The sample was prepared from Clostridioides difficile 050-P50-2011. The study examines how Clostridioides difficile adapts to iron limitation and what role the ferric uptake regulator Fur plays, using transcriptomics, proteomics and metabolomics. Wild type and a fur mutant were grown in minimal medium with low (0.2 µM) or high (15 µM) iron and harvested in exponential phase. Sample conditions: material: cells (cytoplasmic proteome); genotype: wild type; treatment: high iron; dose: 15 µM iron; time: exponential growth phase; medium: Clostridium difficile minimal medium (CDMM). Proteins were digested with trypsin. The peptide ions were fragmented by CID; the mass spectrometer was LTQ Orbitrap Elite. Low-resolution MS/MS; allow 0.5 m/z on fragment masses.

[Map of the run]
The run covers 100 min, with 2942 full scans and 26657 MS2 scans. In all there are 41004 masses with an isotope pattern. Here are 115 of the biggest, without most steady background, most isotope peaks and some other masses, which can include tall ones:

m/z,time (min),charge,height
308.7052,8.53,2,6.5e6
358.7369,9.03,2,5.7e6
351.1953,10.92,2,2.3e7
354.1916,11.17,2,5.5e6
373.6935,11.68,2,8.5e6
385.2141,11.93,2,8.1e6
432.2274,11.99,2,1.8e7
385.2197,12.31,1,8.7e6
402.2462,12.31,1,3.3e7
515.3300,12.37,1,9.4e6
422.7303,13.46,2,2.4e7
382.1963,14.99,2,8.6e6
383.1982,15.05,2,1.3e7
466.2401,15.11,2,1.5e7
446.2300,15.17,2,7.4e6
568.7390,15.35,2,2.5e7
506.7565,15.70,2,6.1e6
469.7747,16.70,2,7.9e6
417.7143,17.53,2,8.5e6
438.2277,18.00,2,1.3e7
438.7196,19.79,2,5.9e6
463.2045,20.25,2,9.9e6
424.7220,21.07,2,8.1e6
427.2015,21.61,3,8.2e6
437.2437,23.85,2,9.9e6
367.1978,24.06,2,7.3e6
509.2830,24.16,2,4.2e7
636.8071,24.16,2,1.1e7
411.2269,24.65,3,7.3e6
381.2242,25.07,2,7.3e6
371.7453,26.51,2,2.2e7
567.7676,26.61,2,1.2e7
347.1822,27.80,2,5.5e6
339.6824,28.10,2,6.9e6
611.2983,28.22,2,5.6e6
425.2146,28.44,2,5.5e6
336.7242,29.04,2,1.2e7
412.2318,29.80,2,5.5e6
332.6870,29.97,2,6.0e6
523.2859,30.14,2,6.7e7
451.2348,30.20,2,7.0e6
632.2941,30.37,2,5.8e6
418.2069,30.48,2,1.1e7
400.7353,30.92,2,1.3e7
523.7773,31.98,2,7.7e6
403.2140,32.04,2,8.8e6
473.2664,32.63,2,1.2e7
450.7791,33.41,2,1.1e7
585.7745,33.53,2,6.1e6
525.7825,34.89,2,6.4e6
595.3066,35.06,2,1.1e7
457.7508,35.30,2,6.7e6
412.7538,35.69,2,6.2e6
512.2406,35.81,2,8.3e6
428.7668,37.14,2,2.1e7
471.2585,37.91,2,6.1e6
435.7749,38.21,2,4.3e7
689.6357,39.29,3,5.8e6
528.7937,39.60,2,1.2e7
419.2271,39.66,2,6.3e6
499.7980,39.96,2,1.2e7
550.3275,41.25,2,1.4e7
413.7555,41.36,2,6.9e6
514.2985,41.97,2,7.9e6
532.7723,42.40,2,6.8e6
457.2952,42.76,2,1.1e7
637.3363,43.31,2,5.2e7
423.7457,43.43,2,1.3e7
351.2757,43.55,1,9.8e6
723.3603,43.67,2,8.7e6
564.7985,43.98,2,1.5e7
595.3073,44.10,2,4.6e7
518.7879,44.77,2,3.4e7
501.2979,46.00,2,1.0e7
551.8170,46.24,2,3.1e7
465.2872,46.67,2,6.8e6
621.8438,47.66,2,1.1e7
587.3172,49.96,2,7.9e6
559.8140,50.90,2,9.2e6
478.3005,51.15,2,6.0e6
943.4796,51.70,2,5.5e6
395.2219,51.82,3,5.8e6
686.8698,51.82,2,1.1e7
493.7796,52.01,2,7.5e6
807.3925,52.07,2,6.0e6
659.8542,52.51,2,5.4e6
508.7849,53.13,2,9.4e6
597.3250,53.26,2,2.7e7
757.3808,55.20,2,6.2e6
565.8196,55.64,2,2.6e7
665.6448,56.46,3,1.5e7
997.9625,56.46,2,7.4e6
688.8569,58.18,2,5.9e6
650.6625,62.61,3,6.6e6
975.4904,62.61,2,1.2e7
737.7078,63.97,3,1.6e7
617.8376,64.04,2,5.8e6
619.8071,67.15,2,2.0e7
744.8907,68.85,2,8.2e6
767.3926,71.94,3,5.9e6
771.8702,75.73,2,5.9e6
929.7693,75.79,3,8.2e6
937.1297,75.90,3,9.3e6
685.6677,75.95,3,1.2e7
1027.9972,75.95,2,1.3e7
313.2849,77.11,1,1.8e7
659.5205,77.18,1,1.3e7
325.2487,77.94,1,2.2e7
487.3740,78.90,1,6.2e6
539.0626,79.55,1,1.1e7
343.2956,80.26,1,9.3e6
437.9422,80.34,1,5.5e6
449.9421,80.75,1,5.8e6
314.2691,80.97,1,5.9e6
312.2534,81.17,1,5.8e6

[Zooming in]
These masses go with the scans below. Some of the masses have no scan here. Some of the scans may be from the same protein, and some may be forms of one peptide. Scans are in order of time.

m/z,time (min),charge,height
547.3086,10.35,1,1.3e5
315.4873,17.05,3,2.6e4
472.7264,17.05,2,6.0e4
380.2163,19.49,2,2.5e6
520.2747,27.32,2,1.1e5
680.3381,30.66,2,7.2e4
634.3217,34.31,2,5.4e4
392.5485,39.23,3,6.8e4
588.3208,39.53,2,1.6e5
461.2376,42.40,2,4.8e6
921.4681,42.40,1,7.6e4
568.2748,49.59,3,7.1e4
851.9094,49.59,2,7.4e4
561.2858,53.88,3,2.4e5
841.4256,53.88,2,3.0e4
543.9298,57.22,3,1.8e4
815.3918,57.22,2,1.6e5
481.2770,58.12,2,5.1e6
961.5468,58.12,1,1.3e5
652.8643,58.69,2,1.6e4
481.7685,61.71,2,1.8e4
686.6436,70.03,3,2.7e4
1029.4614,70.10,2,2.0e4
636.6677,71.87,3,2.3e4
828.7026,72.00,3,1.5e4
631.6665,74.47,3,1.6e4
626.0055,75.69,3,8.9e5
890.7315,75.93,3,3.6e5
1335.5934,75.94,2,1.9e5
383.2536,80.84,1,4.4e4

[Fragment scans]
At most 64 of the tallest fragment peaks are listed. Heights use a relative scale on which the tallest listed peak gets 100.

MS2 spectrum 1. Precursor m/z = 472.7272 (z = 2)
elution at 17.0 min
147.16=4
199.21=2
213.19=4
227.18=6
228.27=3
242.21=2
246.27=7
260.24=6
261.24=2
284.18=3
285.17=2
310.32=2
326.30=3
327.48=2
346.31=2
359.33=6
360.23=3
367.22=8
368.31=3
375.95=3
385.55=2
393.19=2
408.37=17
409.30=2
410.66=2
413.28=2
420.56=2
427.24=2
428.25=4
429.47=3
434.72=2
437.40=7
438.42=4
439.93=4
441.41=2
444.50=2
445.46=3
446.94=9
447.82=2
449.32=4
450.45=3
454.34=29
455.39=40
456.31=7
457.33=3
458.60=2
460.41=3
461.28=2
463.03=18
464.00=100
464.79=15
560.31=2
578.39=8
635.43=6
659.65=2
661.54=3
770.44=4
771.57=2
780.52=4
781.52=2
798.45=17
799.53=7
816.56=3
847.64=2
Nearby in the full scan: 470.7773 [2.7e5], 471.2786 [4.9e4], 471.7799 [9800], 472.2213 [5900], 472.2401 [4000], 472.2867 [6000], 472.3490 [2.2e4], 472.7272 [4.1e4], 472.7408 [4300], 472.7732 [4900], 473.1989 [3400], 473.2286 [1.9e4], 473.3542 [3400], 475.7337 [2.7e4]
Identified fragments: 147.16 is y1, 310.32 is y2, 367.22 is y3, 408.37 is y6++, 449.32 is b3, 578.39 is b4, 635.43 is b5, 798.45 is b6, 560.31 is b4-H2O, 780.52 is b6-H2O, 770.44 is a6, 464.00 is p-H2O++, 368.31 is y3 M+1, 799.53 is b6 M+1
Sequence: ERYEGYK, probability 98%

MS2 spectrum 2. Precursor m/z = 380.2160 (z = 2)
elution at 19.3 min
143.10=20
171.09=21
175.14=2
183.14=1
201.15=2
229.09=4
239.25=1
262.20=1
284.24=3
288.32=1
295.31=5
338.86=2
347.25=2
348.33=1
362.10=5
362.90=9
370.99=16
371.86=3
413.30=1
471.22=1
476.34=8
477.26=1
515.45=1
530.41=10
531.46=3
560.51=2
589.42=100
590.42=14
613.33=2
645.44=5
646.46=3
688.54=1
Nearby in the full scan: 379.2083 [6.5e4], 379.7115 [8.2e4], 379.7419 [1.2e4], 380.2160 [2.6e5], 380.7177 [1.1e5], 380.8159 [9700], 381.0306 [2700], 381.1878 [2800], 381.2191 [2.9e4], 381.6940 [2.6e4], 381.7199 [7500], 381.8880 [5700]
Identified fragments: 347.25 is y3, 476.34 is y4, 589.42 is y5, 295.31 is y5++, 171.09 is b2, 284.24 is b3, 413.30 is b4, 613.33 is b6, 143.10 is a2, 370.99 is p-H2O++, 477.26 is y4 M+1, 590.42 is y5 M+1
Sequence: AVLEAEK, probability 50%; or AVIEAEK, probability 50%
The sequence fits with Ile and with Leu.

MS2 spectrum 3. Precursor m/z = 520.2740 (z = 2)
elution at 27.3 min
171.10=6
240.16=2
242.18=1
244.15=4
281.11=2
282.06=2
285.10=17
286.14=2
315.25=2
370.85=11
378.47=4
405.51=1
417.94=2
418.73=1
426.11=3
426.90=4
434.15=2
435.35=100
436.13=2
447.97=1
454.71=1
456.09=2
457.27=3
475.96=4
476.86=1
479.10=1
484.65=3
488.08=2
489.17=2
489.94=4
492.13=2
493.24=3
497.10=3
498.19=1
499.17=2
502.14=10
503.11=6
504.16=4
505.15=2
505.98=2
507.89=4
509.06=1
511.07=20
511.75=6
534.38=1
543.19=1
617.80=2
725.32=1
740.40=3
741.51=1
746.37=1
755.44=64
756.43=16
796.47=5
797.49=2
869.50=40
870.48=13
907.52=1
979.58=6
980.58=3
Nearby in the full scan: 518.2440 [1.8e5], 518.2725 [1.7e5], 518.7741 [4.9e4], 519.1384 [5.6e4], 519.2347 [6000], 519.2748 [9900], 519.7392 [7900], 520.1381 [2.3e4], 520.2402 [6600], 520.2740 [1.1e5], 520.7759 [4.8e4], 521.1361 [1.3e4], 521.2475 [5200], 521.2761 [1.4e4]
Identified fragments: 244.15 is y2, 315.25 is y3, 755.44 is y7, 869.50 is y8, 435.35 is y8++, 171.10 is b2, 285.10 is b3, 796.47 is b8, 511.07 is p-H2O++, 756.43 is y7 M+1, 797.49 is b8 M+1, 870.48 is y8 M+1
Sequence: AVNPDEVAPK, probability 99%

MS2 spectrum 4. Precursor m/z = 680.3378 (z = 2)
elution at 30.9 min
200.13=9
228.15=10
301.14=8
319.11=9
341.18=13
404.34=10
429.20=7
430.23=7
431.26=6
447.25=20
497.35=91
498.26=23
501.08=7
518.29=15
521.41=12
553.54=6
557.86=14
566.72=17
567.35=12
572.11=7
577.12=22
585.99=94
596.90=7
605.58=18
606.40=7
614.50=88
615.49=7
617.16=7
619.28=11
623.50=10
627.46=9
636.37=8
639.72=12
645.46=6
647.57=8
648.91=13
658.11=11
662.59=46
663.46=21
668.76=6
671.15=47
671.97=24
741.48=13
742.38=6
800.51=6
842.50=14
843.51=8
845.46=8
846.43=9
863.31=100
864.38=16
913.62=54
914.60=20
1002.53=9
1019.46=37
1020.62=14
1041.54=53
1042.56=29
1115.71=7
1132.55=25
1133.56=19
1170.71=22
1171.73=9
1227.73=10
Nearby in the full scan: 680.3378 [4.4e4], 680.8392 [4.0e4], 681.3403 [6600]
Identified fragments: 319.11 is y3, 447.25 is y4, 518.29 is y5, 619.28 is y6, 863.31 is y8, 1019.46 is y9, 1132.55 is y10, 566.72 is y10++, 623.50 is y11++, 228.15 is b2, 341.18 is b3, 497.35 is b4, 741.48 is b6, 842.50 is b7, 913.62 is b8, 1041.54 is b9, 521.41 is b9++, 1170.71 is b10, 585.99 is b10++, 1227.73 is b11, 301.14 is y3-H2O, 429.20 is y4-H2O, 200.13 is a2, 614.50 is b11++ or y11-H2O++, 671.15 is p-H2O++, 498.26 is b4 M+1, 742.38 is b6 M+1, 843.51 is b7 M+1, 864.38 is y8 M+1, 914.60 is b8 M+1, 1020.62 is y9 M+1, 1042.56 is b9 M+1, 1133.56 is y10 M+1, 1171.73 is b10 M+1
Sequence: NILRPM[Oxidation]TAQEGN, probability 99%

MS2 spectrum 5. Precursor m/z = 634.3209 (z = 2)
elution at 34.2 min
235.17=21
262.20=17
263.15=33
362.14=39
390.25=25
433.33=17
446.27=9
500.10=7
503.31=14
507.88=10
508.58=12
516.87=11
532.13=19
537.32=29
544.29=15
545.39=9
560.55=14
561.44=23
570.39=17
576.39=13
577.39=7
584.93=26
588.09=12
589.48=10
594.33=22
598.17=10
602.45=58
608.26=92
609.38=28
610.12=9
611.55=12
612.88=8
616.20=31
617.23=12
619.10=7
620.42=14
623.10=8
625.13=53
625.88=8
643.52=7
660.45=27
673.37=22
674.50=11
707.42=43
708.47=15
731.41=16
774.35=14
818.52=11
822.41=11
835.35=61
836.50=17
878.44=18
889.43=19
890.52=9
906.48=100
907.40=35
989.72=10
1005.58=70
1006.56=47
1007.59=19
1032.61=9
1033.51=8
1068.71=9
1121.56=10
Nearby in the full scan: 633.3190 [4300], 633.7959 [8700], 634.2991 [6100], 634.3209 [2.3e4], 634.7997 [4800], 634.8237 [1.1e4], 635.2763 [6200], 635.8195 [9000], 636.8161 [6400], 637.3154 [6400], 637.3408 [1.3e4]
Identified fragments: 262.20 is y2, 390.25 is y4, 537.32 is y5, 608.26 is y6, 707.42 is y7, 835.35 is y8, 906.48 is y9, 1005.58 is y10, 503.31 is y10++, 584.93 is y11++, 263.15 is b2, 362.14 is b3, 433.33 is b4, 561.44 is b5, 660.45 is b6, 731.41 is b7, 878.44 is b8, 1121.56 is b11, 889.43 is y9-NH3, 544.29 is b5-NH3, 643.52 is b6-NH3, 235.17 is a2, 625.13 is p-H2O++, 609.38 is y6 M+1, 708.47 is y7 M+1, 836.50 is y8 M+1, 890.52 is y9-NH3 M+1, 907.40 is y9 M+1
Sequence: VYVAQVAM[Oxidation]GADK, probability 99%

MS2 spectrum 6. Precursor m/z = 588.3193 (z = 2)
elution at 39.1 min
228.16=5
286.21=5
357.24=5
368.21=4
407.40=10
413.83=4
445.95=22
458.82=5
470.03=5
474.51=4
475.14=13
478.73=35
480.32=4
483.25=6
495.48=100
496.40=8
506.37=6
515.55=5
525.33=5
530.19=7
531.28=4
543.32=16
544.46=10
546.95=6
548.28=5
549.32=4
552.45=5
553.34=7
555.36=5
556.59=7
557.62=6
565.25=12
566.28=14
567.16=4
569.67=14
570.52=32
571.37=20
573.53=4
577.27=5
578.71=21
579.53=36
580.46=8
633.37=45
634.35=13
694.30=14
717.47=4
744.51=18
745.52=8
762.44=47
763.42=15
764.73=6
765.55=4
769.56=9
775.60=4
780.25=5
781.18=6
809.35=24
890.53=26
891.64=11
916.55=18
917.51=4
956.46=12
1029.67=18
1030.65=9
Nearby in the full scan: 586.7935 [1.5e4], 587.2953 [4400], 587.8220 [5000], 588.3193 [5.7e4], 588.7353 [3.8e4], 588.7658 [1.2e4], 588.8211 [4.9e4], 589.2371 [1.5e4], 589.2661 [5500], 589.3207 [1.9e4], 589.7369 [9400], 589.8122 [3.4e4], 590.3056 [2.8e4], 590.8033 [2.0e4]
Identified fragments: 407.40 is y3, 633.37 is y5, 762.44 is y6, 890.53 is y7, 445.95 is y7++, 495.48 is y8++, 286.21 is b3, 543.32 is b5, 769.56 is b7, 916.55 is b8, 1029.67 is b9, 744.51 is y6-H2O, 525.33 is b5-H2O, 579.53 is p-H2O++, 634.35 is y5 M+1, 745.52 is y6-H2O M+1, 763.42 is y6 M+1, 891.64 is y7 M+1, 917.51 is b8 M+1, 1030.65 is b9 M+1
Sequence: GEVKEPEFIK, probability 99%

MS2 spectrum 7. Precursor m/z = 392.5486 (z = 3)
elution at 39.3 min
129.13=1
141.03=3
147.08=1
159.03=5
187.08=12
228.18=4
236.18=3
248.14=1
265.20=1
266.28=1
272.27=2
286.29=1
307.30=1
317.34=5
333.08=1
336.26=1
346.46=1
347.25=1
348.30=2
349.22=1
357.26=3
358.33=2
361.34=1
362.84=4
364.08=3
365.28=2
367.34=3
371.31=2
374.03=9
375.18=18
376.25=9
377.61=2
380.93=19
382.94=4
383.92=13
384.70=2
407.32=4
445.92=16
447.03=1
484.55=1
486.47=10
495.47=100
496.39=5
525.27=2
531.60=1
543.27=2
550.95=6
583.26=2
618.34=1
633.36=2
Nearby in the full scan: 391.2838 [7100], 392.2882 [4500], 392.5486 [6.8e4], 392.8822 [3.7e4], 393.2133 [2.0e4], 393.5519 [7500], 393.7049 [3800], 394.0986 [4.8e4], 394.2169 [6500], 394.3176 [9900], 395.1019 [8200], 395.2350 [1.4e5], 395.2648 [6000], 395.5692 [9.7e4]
Same neutral mass as scan 6, in a different charge state and at about the same time. The peaks in common include scan 6's b5, y3, y5, y7++ and y8++.
Identified fragments: 407.32 is y3, 633.36 is y5, 317.34 is y5++, 445.92 is y7++, 495.47 is y8++, 374.03 is y9+++, 187.08 is b2, 543.27 is b5, 486.47 is y8-H2O++, 159.03 is a2
Sequence: GEVKEPEFIK, probability 98%

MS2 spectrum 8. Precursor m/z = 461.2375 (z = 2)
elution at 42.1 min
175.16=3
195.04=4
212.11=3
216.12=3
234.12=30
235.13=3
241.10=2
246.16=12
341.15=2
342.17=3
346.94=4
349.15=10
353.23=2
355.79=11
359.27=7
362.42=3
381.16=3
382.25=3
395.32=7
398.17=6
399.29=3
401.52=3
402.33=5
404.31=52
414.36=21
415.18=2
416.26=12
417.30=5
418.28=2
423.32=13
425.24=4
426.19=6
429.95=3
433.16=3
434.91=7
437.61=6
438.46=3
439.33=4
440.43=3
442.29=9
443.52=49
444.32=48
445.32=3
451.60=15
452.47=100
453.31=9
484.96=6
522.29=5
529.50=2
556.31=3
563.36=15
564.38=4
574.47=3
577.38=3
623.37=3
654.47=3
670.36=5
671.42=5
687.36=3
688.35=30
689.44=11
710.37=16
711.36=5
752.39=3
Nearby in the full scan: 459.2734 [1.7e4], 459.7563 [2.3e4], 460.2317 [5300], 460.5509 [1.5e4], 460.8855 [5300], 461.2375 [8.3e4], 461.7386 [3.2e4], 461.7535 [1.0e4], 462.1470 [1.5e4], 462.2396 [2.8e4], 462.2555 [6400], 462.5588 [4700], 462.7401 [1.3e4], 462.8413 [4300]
Identified fragments: 234.12 is y2, 349.15 is y3, 563.36 is y5, 710.37 is y6, 355.79 is y6++, 404.31 is y7++, 212.11 is b2, 359.27 is b3, 688.35 is b6, 216.12 is y2-H2O, 195.04 is b2-NH3, 341.15 is b3-H2O, 342.17 is b3-NH3, 442.29 is b4-H2O, 556.31 is b5-NH3, 670.36 is b6-H2O, 452.47 is p-H2O++, 564.38 is y5 M+1, 689.44 is b6 M+1, 711.36 is y6 M+1
Sequence: NPFTLDSK, probability 98%

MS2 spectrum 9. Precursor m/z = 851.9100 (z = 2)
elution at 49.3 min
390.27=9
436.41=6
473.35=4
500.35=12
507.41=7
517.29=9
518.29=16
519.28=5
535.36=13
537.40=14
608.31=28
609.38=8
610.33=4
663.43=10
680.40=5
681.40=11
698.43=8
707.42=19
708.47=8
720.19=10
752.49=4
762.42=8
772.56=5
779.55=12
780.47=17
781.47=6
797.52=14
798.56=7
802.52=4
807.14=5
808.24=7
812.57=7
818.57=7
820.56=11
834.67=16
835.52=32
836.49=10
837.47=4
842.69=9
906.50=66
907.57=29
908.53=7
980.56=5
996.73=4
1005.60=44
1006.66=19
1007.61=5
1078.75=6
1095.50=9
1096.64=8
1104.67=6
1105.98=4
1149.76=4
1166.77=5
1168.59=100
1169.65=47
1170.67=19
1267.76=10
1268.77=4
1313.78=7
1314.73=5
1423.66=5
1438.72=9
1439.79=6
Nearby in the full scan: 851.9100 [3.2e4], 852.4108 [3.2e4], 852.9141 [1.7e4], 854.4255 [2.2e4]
Relative to scan 5, this peptide measures about 435.18 Da heavier. Recurring here: scan 5's y4, y5, y6, y7, y8, y9 and y10. Moved by the same mass: that scan's b2 to 698.43 (b6 here), b3 to 797.52 (b7 here), b6 to 1095.50 (b10 here), b7 to 1166.77 (b11 here), b8 to 1313.78 (b12 here).
Identified fragments: 390.27 is y4, 537.40 is y5, 608.31 is y6, 707.42 is y7, 835.52 is y8, 906.50 is y9, 1005.60 is y10, 1168.59 is y11, 1267.76 is y12, 1438.72 is y14, 720.19 is y14++, 436.41 is b4, 535.36 is b5, 698.43 is b6, 797.52 is b7, 1095.50 is b10, 1166.77 is b11, 1313.78 is b12, 517.29 is b5-H2O, 518.29 is b5-NH3, 680.40 is b6-H2O, 681.40 is b6-NH3, 779.55 is b7-H2O, 780.47 is b7-NH3, 1078.75 is b10-NH3, 1149.76 is b11-NH3, 1423.66 is b14-H2O, 507.41 is a5, 609.38 is y6 M+1, 708.47 is y7 M+1, 781.47 is b7-NH3 M+1, 798.56 is b7 M+1, 836.49 is y8 M+1, 907.57 is y9 M+1, 1006.66 is y10 M+1, 1169.65 is y11 M+1, 1268.77 is y12 M+1, 1314.73 is b12 M+1, 1439.79 is y14 M+1
Sequence: TYGNVYVAQVAM[Oxidation]GADK, probability 99%

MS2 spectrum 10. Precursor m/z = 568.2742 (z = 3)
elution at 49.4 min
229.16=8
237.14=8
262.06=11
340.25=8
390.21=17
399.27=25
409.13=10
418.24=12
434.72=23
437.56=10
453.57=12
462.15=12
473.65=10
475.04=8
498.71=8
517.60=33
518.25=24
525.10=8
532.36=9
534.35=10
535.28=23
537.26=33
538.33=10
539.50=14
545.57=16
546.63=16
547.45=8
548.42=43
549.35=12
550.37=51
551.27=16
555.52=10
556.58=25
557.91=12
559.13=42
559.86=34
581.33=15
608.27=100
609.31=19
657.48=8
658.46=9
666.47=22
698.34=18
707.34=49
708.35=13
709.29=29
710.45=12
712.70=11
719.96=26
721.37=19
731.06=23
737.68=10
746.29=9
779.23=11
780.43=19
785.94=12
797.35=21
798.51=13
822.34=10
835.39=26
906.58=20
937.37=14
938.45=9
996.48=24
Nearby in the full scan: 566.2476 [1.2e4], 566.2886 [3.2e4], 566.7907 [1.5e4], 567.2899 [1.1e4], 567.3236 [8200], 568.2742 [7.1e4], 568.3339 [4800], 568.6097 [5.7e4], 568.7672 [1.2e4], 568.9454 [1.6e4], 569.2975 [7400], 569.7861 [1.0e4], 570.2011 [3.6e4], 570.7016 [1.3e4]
Same neutral mass as scan 9, in a different charge state and at about the same time. The peaks in common include scan 9's b6, b7, y4, y5, y6, y7, y8 and y14++.
Identified fragments: 262.06 is y2, 390.21 is y4, 537.26 is y5, 608.27 is y6, 707.34 is y7, 835.39 is y8, 719.96 is y14++, 535.28 is b5, 698.34 is b6, 797.35 is b7, 434.72 is b8++, 996.48 is b9, 498.71 is b9++, 548.42 is b10++, 657.48 is b12++, 721.37 is b14++, 518.25 is b5-NH3, 237.14 is a2, 418.24 is y8++ or b4-H2O, 538.33 is y5 M+1, 609.31 is y6 M+1, 708.35 is y7 M+1, 798.51 is b7 M+1
Sequence: TYGNVYVAQVAM[Oxidation]GADK, probability 99%

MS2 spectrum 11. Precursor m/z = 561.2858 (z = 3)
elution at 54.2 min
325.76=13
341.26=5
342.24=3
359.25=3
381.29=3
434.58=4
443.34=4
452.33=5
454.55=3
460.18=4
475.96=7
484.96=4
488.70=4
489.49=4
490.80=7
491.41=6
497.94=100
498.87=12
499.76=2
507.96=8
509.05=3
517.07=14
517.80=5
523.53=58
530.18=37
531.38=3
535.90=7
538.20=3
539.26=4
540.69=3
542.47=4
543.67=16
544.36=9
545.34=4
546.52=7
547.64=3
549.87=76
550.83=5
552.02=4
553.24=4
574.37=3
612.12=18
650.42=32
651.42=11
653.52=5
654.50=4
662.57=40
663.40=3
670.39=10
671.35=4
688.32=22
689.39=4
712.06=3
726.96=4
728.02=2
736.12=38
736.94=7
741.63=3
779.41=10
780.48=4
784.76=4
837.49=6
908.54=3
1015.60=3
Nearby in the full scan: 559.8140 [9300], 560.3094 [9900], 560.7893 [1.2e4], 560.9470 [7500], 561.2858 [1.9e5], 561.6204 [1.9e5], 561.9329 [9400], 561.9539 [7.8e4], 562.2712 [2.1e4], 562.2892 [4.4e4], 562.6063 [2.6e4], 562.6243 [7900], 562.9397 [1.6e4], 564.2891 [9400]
Against scan 8, the neutral mass is about 760.38 Da heavier. Recurring here: scan 8's b3 and b6. Moved by the same mass, divided by the ion's charge: that scan's y6++ to 736.12 (y13++ here).
Identified fragments: 553.24 is y5, 650.42 is y6, 325.76 is y6++, 779.41 is y7, 497.94 is y9++, 612.12 is y11++, 662.57 is y12++, 736.12 is y13++, 523.53 is y14+++, 359.25 is b3, 460.18 is b4, 688.32 is b6, 517.07 is b9++, 670.39 is b6-H2O, 689.39 is b6 M+1, 780.48 is y7 M+1
Sequence: NPFTLDSKEPTASFK, probability 99%

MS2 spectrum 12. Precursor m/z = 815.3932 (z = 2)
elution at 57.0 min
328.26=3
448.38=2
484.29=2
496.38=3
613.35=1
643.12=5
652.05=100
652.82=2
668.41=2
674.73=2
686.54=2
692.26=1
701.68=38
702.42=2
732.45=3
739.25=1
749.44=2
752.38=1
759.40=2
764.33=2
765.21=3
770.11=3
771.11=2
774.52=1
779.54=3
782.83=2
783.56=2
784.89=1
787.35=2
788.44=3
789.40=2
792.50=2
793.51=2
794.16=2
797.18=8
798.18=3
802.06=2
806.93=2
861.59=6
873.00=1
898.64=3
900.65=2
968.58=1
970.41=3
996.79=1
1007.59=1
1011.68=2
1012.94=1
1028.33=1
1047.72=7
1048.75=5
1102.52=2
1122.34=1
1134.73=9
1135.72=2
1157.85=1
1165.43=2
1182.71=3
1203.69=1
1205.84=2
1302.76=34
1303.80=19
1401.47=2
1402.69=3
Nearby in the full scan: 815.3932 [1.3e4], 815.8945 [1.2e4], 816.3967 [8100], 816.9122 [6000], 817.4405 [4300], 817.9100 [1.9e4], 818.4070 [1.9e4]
Identified fragments: 448.38 is y4, 732.45 is y7, 861.59 is y8, 1047.72 is y9, 1134.73 is y10, 1302.76 is y12, 652.05 is y12++, 701.68 is y13++, 328.26 is b3, 496.38 is b5, 898.64 is b8, 1182.71 is b11, 1048.75 is y9 M+1, 1135.72 is y10 M+1, 1303.80 is y12 M+1
Sequence: VEVPASWENAVDADK, probability 99%

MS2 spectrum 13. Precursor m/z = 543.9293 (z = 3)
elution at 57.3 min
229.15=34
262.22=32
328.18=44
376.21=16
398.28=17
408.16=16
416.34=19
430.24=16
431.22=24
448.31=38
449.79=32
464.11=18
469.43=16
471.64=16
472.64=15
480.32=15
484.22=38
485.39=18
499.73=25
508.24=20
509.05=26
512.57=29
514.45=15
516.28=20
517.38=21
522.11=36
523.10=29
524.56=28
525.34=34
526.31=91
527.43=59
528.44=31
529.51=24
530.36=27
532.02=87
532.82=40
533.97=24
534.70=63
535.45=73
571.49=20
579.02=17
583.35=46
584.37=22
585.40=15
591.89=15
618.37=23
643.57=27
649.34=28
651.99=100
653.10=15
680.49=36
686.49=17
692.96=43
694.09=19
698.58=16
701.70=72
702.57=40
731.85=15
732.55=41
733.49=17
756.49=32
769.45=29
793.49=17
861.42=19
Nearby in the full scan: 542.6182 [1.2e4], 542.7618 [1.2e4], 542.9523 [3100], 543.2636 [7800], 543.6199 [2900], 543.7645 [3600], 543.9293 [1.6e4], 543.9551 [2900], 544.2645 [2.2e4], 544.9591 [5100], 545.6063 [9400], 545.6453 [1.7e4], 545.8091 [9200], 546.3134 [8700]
Same neutral mass as scan 12, at another charge and at about the same time. The peaks in common include scan 12's b3, y4, y7, y8, y12++ and y13++.
Identified fragments: 262.22 is y2, 448.31 is y4, 618.37 is y6, 732.55 is y7, 861.42 is y8, 524.56 is y9++, 651.99 is y12++, 701.70 is y13++, 229.15 is b2, 328.18 is b3, 583.35 is b6, 769.45 is b7, 449.79 is b8++, 591.89 is b11++, 649.34 is b12++, 430.24 is y4-H2O, 431.22 is y8++ or y4-NH3, 584.37 is b6 M+1, 733.49 is y7 M+1
Sequence: VEVPASWENAVDADK, probability 99%

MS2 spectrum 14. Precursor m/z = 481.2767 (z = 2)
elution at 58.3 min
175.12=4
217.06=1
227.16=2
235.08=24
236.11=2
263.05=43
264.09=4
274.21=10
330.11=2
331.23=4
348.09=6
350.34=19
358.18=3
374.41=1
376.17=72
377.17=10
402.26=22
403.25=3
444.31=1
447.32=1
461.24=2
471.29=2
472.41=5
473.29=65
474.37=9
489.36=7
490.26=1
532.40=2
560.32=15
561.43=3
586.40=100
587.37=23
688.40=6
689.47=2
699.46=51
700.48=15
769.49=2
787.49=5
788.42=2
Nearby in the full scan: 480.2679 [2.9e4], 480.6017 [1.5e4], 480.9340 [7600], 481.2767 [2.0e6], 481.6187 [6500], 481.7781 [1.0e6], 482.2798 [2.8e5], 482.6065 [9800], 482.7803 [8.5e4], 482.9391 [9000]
Identified fragments: 175.12 is y1, 274.21 is y2, 402.26 is y3, 473.29 is y4, 586.40 is y5, 699.46 is y6, 350.34 is y6++, 263.05 is b2, 376.17 is b3, 489.36 is b4, 560.32 is b5, 688.40 is b6, 787.49 is b7, 358.18 is b3-H2O, 471.29 is b4-H2O, 235.08 is a2, 348.09 is a3, 532.40 is a5, 472.41 is p-H2O++, 377.17 is b3 M+1, 403.25 is y3 M+1, 474.37 is y4 M+1, 490.26 is b4 M+1, 561.43 is b5 M+1, 587.37 is y5 M+1, 689.47 is b6 M+1, 700.48 is y6 M+1, 788.42 is b7 M+1
Sequence: DFILAQVR, probability 99%

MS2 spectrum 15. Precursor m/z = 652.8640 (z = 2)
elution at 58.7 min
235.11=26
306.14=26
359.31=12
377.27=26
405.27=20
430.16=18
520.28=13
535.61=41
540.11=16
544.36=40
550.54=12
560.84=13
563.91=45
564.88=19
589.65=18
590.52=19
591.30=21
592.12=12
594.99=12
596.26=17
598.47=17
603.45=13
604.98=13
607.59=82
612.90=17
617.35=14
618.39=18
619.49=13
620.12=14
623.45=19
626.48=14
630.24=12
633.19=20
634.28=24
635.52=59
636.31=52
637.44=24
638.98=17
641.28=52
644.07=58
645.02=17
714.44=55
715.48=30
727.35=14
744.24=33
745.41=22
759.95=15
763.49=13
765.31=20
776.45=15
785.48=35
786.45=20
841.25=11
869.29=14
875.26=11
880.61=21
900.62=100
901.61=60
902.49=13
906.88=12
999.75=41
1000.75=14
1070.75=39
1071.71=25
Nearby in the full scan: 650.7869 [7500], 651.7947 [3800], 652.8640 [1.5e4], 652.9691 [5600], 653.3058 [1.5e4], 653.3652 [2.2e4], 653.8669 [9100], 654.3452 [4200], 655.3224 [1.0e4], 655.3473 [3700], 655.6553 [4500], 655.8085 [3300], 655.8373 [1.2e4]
Identified fragments: 359.31 is y3, 544.36 is y5, 714.44 is y7, 785.48 is y8, 900.62 is y9, 999.75 is y10, 1070.75 is y11, 235.11 is b2, 306.14 is b3, 405.27 is b4, 520.28 is b5, 591.30 is b6, 630.24 is b7-H2O, 377.27 is a4, 644.07 is p-H2O++, 715.48 is y7 M+1, 786.45 is y8 M+1, 901.61 is y9 M+1, 1000.75 is y10 M+1, 1071.71 is y11 M+1
Sequence: YAAVDAGINALVK, probability 99%

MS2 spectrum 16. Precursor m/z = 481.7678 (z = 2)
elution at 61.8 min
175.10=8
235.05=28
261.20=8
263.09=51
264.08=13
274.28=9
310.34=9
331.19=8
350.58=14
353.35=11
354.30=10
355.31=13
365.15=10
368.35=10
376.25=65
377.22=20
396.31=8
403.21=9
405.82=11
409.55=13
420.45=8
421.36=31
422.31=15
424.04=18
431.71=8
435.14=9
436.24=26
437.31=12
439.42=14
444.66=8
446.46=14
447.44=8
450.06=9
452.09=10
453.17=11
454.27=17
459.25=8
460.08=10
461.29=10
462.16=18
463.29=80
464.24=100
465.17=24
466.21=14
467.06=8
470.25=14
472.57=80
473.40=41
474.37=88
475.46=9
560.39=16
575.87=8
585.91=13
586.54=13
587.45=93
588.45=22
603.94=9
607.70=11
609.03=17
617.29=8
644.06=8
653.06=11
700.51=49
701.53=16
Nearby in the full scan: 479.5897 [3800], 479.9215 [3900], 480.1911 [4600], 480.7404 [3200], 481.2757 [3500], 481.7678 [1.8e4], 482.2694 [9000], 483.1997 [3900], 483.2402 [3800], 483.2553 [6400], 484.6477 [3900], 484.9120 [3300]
Compared with scan 14, this peptide measures about 0.98 Da heavier. Recurring here: that scan's b2, b3, b5, y1 and y2.
Identified fragments: 175.10 is y1, 274.28 is y2, 403.21 is y3, 474.37 is y4, 587.45 is y5, 700.51 is y6, 263.09 is b2, 376.25 is b3, 560.39 is b5, 472.57 is p-H2O++, 377.22 is b3 M+1, 475.46 is y4 M+1, 588.45 is y5 M+1, 701.53 is y6 M+1
Sequence: DFILAQ[Deamidated]VR, probability 98%

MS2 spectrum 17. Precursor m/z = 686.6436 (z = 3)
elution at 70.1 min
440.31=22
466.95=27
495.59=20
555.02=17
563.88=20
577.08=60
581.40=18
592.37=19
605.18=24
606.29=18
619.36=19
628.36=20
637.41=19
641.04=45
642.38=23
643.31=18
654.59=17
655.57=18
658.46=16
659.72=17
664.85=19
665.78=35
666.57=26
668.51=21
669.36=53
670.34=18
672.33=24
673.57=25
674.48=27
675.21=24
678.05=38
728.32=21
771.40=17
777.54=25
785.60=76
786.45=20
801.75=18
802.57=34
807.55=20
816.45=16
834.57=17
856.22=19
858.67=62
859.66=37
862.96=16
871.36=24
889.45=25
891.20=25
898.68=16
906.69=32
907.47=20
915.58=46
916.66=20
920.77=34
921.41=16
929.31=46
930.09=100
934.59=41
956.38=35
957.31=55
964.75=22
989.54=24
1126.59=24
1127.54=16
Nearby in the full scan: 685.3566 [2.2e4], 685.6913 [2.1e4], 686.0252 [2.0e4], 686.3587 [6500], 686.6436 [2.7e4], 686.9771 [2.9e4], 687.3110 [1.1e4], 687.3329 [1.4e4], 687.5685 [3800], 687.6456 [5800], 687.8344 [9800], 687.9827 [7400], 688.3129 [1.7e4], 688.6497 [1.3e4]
Identified fragments: 581.40 is y5, 785.60 is y7, 989.54 is y9, 495.59 is y9++, 577.08 is y10++, 856.22 is y15++, 592.37 is b5, 777.54 is b7, 906.69 is b8, 1126.59 is b10, 563.88 is b10++, 637.41 is b11++, 665.78 is b12++, 956.38 is b17++, 786.45 is y7 M+1, 1127.54 is b10 M+1
Sequence: SLFEDNAEYGFGM[Oxidation]YTAVK, probability 99%

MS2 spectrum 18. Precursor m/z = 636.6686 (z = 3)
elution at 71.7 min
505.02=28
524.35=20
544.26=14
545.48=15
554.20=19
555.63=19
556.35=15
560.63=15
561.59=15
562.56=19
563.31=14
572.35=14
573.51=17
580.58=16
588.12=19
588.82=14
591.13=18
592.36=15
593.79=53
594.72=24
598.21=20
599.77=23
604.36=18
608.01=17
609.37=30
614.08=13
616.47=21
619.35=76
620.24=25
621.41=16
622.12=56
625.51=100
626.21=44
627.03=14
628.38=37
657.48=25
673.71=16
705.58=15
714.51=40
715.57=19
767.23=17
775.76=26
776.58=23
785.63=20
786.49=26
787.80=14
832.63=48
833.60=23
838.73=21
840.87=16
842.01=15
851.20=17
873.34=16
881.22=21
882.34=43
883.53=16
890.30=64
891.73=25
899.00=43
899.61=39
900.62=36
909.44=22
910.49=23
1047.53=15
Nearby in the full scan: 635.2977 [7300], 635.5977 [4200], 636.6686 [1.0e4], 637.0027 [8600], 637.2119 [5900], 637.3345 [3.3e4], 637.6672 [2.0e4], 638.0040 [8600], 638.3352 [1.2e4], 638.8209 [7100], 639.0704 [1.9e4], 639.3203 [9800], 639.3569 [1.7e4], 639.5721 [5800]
Identified fragments: no ion series assigned
Sequence: no peptide assigned

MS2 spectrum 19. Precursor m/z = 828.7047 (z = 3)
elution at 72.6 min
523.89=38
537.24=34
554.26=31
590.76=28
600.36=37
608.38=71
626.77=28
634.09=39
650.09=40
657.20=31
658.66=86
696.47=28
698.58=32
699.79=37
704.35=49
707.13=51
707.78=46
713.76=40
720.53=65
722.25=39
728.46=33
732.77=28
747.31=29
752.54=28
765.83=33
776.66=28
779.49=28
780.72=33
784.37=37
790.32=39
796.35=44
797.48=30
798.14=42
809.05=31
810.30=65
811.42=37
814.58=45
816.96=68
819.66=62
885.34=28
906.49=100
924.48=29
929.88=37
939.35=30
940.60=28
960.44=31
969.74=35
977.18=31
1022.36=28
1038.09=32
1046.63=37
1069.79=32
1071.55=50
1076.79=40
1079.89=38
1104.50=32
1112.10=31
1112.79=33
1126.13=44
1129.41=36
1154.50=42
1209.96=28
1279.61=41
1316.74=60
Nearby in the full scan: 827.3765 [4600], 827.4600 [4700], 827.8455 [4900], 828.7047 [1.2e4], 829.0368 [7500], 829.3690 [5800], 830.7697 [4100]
Identified fragments: 537.24 is y5, 608.38 is y6, 906.49 is y9, 1046.63 is b9, 1316.74 is b12, 790.32 is b14++, 939.35 is b17++, 1076.79 is b20++, 1112.10 is b21++, 924.48 is y17-H2O++
Sequence: DLGMMAM[Dioxidation]TYGNVYVAQVAM[Oxidation]GADK, probability 15%; or DLGMM[Dioxidation]AMTYGNVYVAQVAM[Oxidation]GADK, probability 10%; or DLGM[Dioxidation]MAMTYGNVYVAQVAM[Oxidation]GADK, probability 10%; or anything else, probability 65%
Localization is not certain.

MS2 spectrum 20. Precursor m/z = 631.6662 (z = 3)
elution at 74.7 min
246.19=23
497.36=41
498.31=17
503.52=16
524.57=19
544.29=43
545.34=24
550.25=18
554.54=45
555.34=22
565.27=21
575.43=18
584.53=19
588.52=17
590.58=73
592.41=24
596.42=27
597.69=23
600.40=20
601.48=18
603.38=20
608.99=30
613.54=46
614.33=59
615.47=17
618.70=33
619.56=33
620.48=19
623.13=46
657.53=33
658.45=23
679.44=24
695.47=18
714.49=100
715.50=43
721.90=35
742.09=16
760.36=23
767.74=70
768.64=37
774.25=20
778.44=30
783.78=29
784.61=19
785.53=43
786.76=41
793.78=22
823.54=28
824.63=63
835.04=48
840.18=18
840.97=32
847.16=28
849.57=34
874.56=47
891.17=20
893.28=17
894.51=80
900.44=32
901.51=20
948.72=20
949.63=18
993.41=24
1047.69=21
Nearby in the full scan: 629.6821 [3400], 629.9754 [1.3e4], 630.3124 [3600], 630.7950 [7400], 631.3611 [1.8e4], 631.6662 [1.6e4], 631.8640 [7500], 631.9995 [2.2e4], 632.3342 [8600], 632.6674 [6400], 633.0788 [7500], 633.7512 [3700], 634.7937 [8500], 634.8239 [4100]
Compared with scan 15, the neutral mass is about 588.26 Da heavier. The peaks in common include that scan's y5, y7, y8 and y9. Shifted by that mass: scan 15's b2 to 823.54 (b7 here), b3 to 894.51 (b8 here), b4 to 993.41 (b9 here).
Identified fragments: 246.19 is y2, 544.29 is y5, 657.53 is y6, 714.49 is y7, 785.53 is y8, 900.44 is y9, 840.97 is y16++, 823.54 is b7, 894.51 is b8, 993.41 is b9, 497.36 is b9++, 590.58 is b11++, 618.70 is b12++, 824.63 is b16++, 715.50 is y7 M+1, 901.51 is y9 M+1
Sequence: IVNM[Oxidation]N[Deamidated]YAAVDAGINALVK, probability 55%; or IVN[Deamidated]M[Oxidation]NYAAVDAGINALVK, probability 35%
Localization is not certain.

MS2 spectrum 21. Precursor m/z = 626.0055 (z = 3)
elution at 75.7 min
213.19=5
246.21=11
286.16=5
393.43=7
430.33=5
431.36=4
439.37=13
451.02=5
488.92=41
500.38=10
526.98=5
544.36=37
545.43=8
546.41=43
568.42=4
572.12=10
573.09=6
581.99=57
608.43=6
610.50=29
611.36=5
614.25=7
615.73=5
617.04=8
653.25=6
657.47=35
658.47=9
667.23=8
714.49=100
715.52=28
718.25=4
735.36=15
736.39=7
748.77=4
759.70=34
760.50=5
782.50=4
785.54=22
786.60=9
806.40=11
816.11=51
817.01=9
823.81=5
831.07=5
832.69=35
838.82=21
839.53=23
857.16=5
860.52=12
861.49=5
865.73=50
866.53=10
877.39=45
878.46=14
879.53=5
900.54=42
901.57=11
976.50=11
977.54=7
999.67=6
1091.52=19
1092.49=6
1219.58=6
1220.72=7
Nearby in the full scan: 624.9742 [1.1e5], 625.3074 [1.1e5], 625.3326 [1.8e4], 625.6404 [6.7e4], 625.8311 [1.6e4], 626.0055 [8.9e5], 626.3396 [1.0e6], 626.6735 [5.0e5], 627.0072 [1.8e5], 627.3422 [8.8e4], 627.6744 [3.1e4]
Against scan 15, this peptide measures about 571.28 Da heavier. Shared peaks include scan 15's y5, y7, y8, y9 and y10. Moved by the same mass: that scan's b2 to 806.40 (b7 here), b3 to 877.39 (b8 here), b4 to 976.50 (b9 here), b5 to 1091.52 (b10 here).
Identified fragments: 246.21 is y2, 430.33 is y4, 544.36 is y5, 657.47 is y6, 714.49 is y7, 785.54 is y8, 393.43 is y8++, 900.54 is y9, 451.02 is y9++, 999.67 is y10, 500.38 is y10++, 832.69 is y16++, 213.19 is b2, 735.36 is b6, 806.40 is b7, 877.39 is b8, 439.37 is b8++, 976.50 is b9, 488.92 is b9++, 1091.52 is b10, 546.41 is b10++, 581.99 is b11++, 1219.58 is b12, 610.50 is b12++, 667.23 is b13++, 759.70 is b15++, 816.11 is b16++, 865.73 is b17++, 526.98 is y11-H2O++, 718.25 is b6-NH3, 545.43 is y5 M+1, 658.47 is y6 M+1, 715.52 is y7 M+1, 736.39 is b6 M+1, 786.60 is y8 M+1, 878.46 is b8 M+1, 901.57 is y9 M+1, 977.54 is b9 M+1, 1092.49 is b10 M+1
Sequence: IVNMNYAAVDAGINALVK, probability 99%

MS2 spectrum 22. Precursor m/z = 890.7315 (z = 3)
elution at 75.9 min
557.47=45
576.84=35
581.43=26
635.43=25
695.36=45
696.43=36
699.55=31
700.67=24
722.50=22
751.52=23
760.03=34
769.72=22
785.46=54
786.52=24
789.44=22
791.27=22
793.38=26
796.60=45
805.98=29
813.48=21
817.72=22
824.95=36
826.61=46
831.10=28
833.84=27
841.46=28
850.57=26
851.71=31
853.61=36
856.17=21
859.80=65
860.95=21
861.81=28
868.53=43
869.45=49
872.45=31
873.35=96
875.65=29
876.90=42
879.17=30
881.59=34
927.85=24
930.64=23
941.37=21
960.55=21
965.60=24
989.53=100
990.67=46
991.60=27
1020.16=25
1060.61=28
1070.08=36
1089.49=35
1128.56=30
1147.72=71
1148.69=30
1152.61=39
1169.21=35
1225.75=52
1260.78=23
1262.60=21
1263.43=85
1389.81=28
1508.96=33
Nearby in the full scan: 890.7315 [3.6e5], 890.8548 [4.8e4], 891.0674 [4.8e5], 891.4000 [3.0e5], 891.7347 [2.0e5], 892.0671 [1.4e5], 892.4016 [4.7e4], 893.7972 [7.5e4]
Against scan 17, this peptide measures about 612.26 Da heavier. Recurring here: scan 17's y5, y7, y9, y10++ and y15++. Shifted by that mass, divided by the ion's charge: scan 17's b7 to 1389.81 (b13 here), b17++ to 1262.60 (b23++ here).
Identified fragments: 581.43 is y5, 785.46 is y7, 989.53 is y9, 1152.61 is y10, 576.84 is y10++, 791.27 is y14++, 856.17 is y15++, 813.48 is b8, 960.55 is b9, 1089.49 is b10, 1389.81 is b13, 695.36 is b13++, 760.03 is b14++, 841.46 is b15++, 1262.60 is b23++, 786.52 is y7 M+1, 990.67 is y9 M+1
Sequence: GPSWANSLFEDNAEYGFGM[Oxidation]YTAVK, probability 90%

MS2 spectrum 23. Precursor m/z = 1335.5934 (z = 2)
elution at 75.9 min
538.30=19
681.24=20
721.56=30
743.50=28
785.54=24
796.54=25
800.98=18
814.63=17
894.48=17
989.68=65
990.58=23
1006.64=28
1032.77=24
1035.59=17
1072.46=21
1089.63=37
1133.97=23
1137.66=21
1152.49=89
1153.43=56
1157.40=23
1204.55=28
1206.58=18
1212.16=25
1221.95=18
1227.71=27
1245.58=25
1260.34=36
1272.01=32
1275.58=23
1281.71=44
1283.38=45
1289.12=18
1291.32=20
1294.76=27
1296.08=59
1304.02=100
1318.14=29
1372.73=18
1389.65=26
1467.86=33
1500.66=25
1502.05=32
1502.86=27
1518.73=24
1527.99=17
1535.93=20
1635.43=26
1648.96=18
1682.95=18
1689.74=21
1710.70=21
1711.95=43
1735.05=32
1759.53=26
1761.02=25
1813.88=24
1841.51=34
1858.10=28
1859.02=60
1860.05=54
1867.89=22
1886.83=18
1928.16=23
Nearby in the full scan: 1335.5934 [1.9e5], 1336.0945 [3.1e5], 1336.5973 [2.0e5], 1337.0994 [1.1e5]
Same neutral mass as scan 22, in a different charge state and at about the same time. Shared peaks include scan 22's b10, b13, y7, y9 and y10.
Identified fragments: 785.54 is y7, 989.68 is y9, 1152.49 is y10, 1281.71 is y11, 1710.70 is y15, 1858.10 is y16, 1089.63 is b10, 1204.55 is b11, 1389.65 is b13, 1518.73 is b14, 796.54 is b8-NH3, 1072.46 is b10-NH3, 1372.73 is b13-NH3, 1500.66 is b14-H2O, 1867.89 is b17-H2O, 990.58 is y9 M+1, 1153.43 is y10 M+1
Sequence: GPSWANSLFEDNAEYGFGM[Oxidation]YTAVK, probability 90%

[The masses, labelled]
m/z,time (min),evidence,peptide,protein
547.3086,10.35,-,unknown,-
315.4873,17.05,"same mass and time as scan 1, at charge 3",ERYEGYK,pfo
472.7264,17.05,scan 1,ERYEGYK,pfo
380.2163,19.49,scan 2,AVLEAEK (I or L uncertain),pfo
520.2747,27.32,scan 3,AVNPDEVAPK,pfo
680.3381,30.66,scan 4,NILRPM[Oxidation]TAQEGN,pfo
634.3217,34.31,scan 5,VYVAQVAM[Oxidation]GADK,pfo
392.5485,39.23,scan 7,GEVKEPEFIK,pfo
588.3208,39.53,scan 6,GEVKEPEFIK,pfo
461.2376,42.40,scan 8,NPFTLDSK,pfo
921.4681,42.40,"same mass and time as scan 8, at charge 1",NPFTLDSK,pfo
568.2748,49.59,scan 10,TYGNVYVAQVAM[Oxidation]GADK,pfo
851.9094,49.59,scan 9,TYGNVYVAQVAM[Oxidation]GADK,pfo
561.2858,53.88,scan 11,NPFTLDSKEPTASFK,pfo
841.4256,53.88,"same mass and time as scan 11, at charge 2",NPFTLDSKEPTASFK,pfo
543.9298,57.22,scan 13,VEVPASWENAVDADK,pfo
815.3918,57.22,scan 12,VEVPASWENAVDADK,pfo
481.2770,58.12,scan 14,DFILAQVR,pfo
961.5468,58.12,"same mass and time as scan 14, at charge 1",DFILAQVR,pfo
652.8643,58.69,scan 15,YAAVDAGINALVK,pfo
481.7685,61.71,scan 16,DFILAQ[Deamidated]VR,pfo
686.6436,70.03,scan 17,SLFEDNAEYGFGM[Oxidation]YTAVK,pfo
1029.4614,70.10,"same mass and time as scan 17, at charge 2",SLFEDNAEYGFGM[Oxidation]YTAVK,pfo
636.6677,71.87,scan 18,unknown,-
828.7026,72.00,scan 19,DLGMMAM[Dioxidation]TYGNVYVAQVAM[Oxidation]GADK (only a guess),"pfo, if the peptide is right"
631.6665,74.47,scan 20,IVNM[Oxidation]N[Deamidated]YAAVDAGINALVK (site uncertain),pfo
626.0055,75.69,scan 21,IVNMNYAAVDAGINALVK,pfo
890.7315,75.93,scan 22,GPSWANSLFEDNAEYGFGM[Oxidation]YTAVK,pfo
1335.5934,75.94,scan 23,GPSWANSLFEDNAEYGFGM[Oxidation]YTAVK,pfo
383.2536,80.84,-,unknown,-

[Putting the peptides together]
- Scans 1, 2, 3, 4, 5, 6, 7, 8, 9, 10, 11, 12, 13, 14, 15, 16, 17, 20, 21, 22 and 23: 15 peptides of Pyruvate:ferredoxin oxidoreductase (pfo, Q183B6). These scans cover residues 596-650, 781-790, 864-887, 1042-1057, 1063-1069, 1122-1144 and 1169-1175 of its 1179 residues. Scan 19 may belong here too.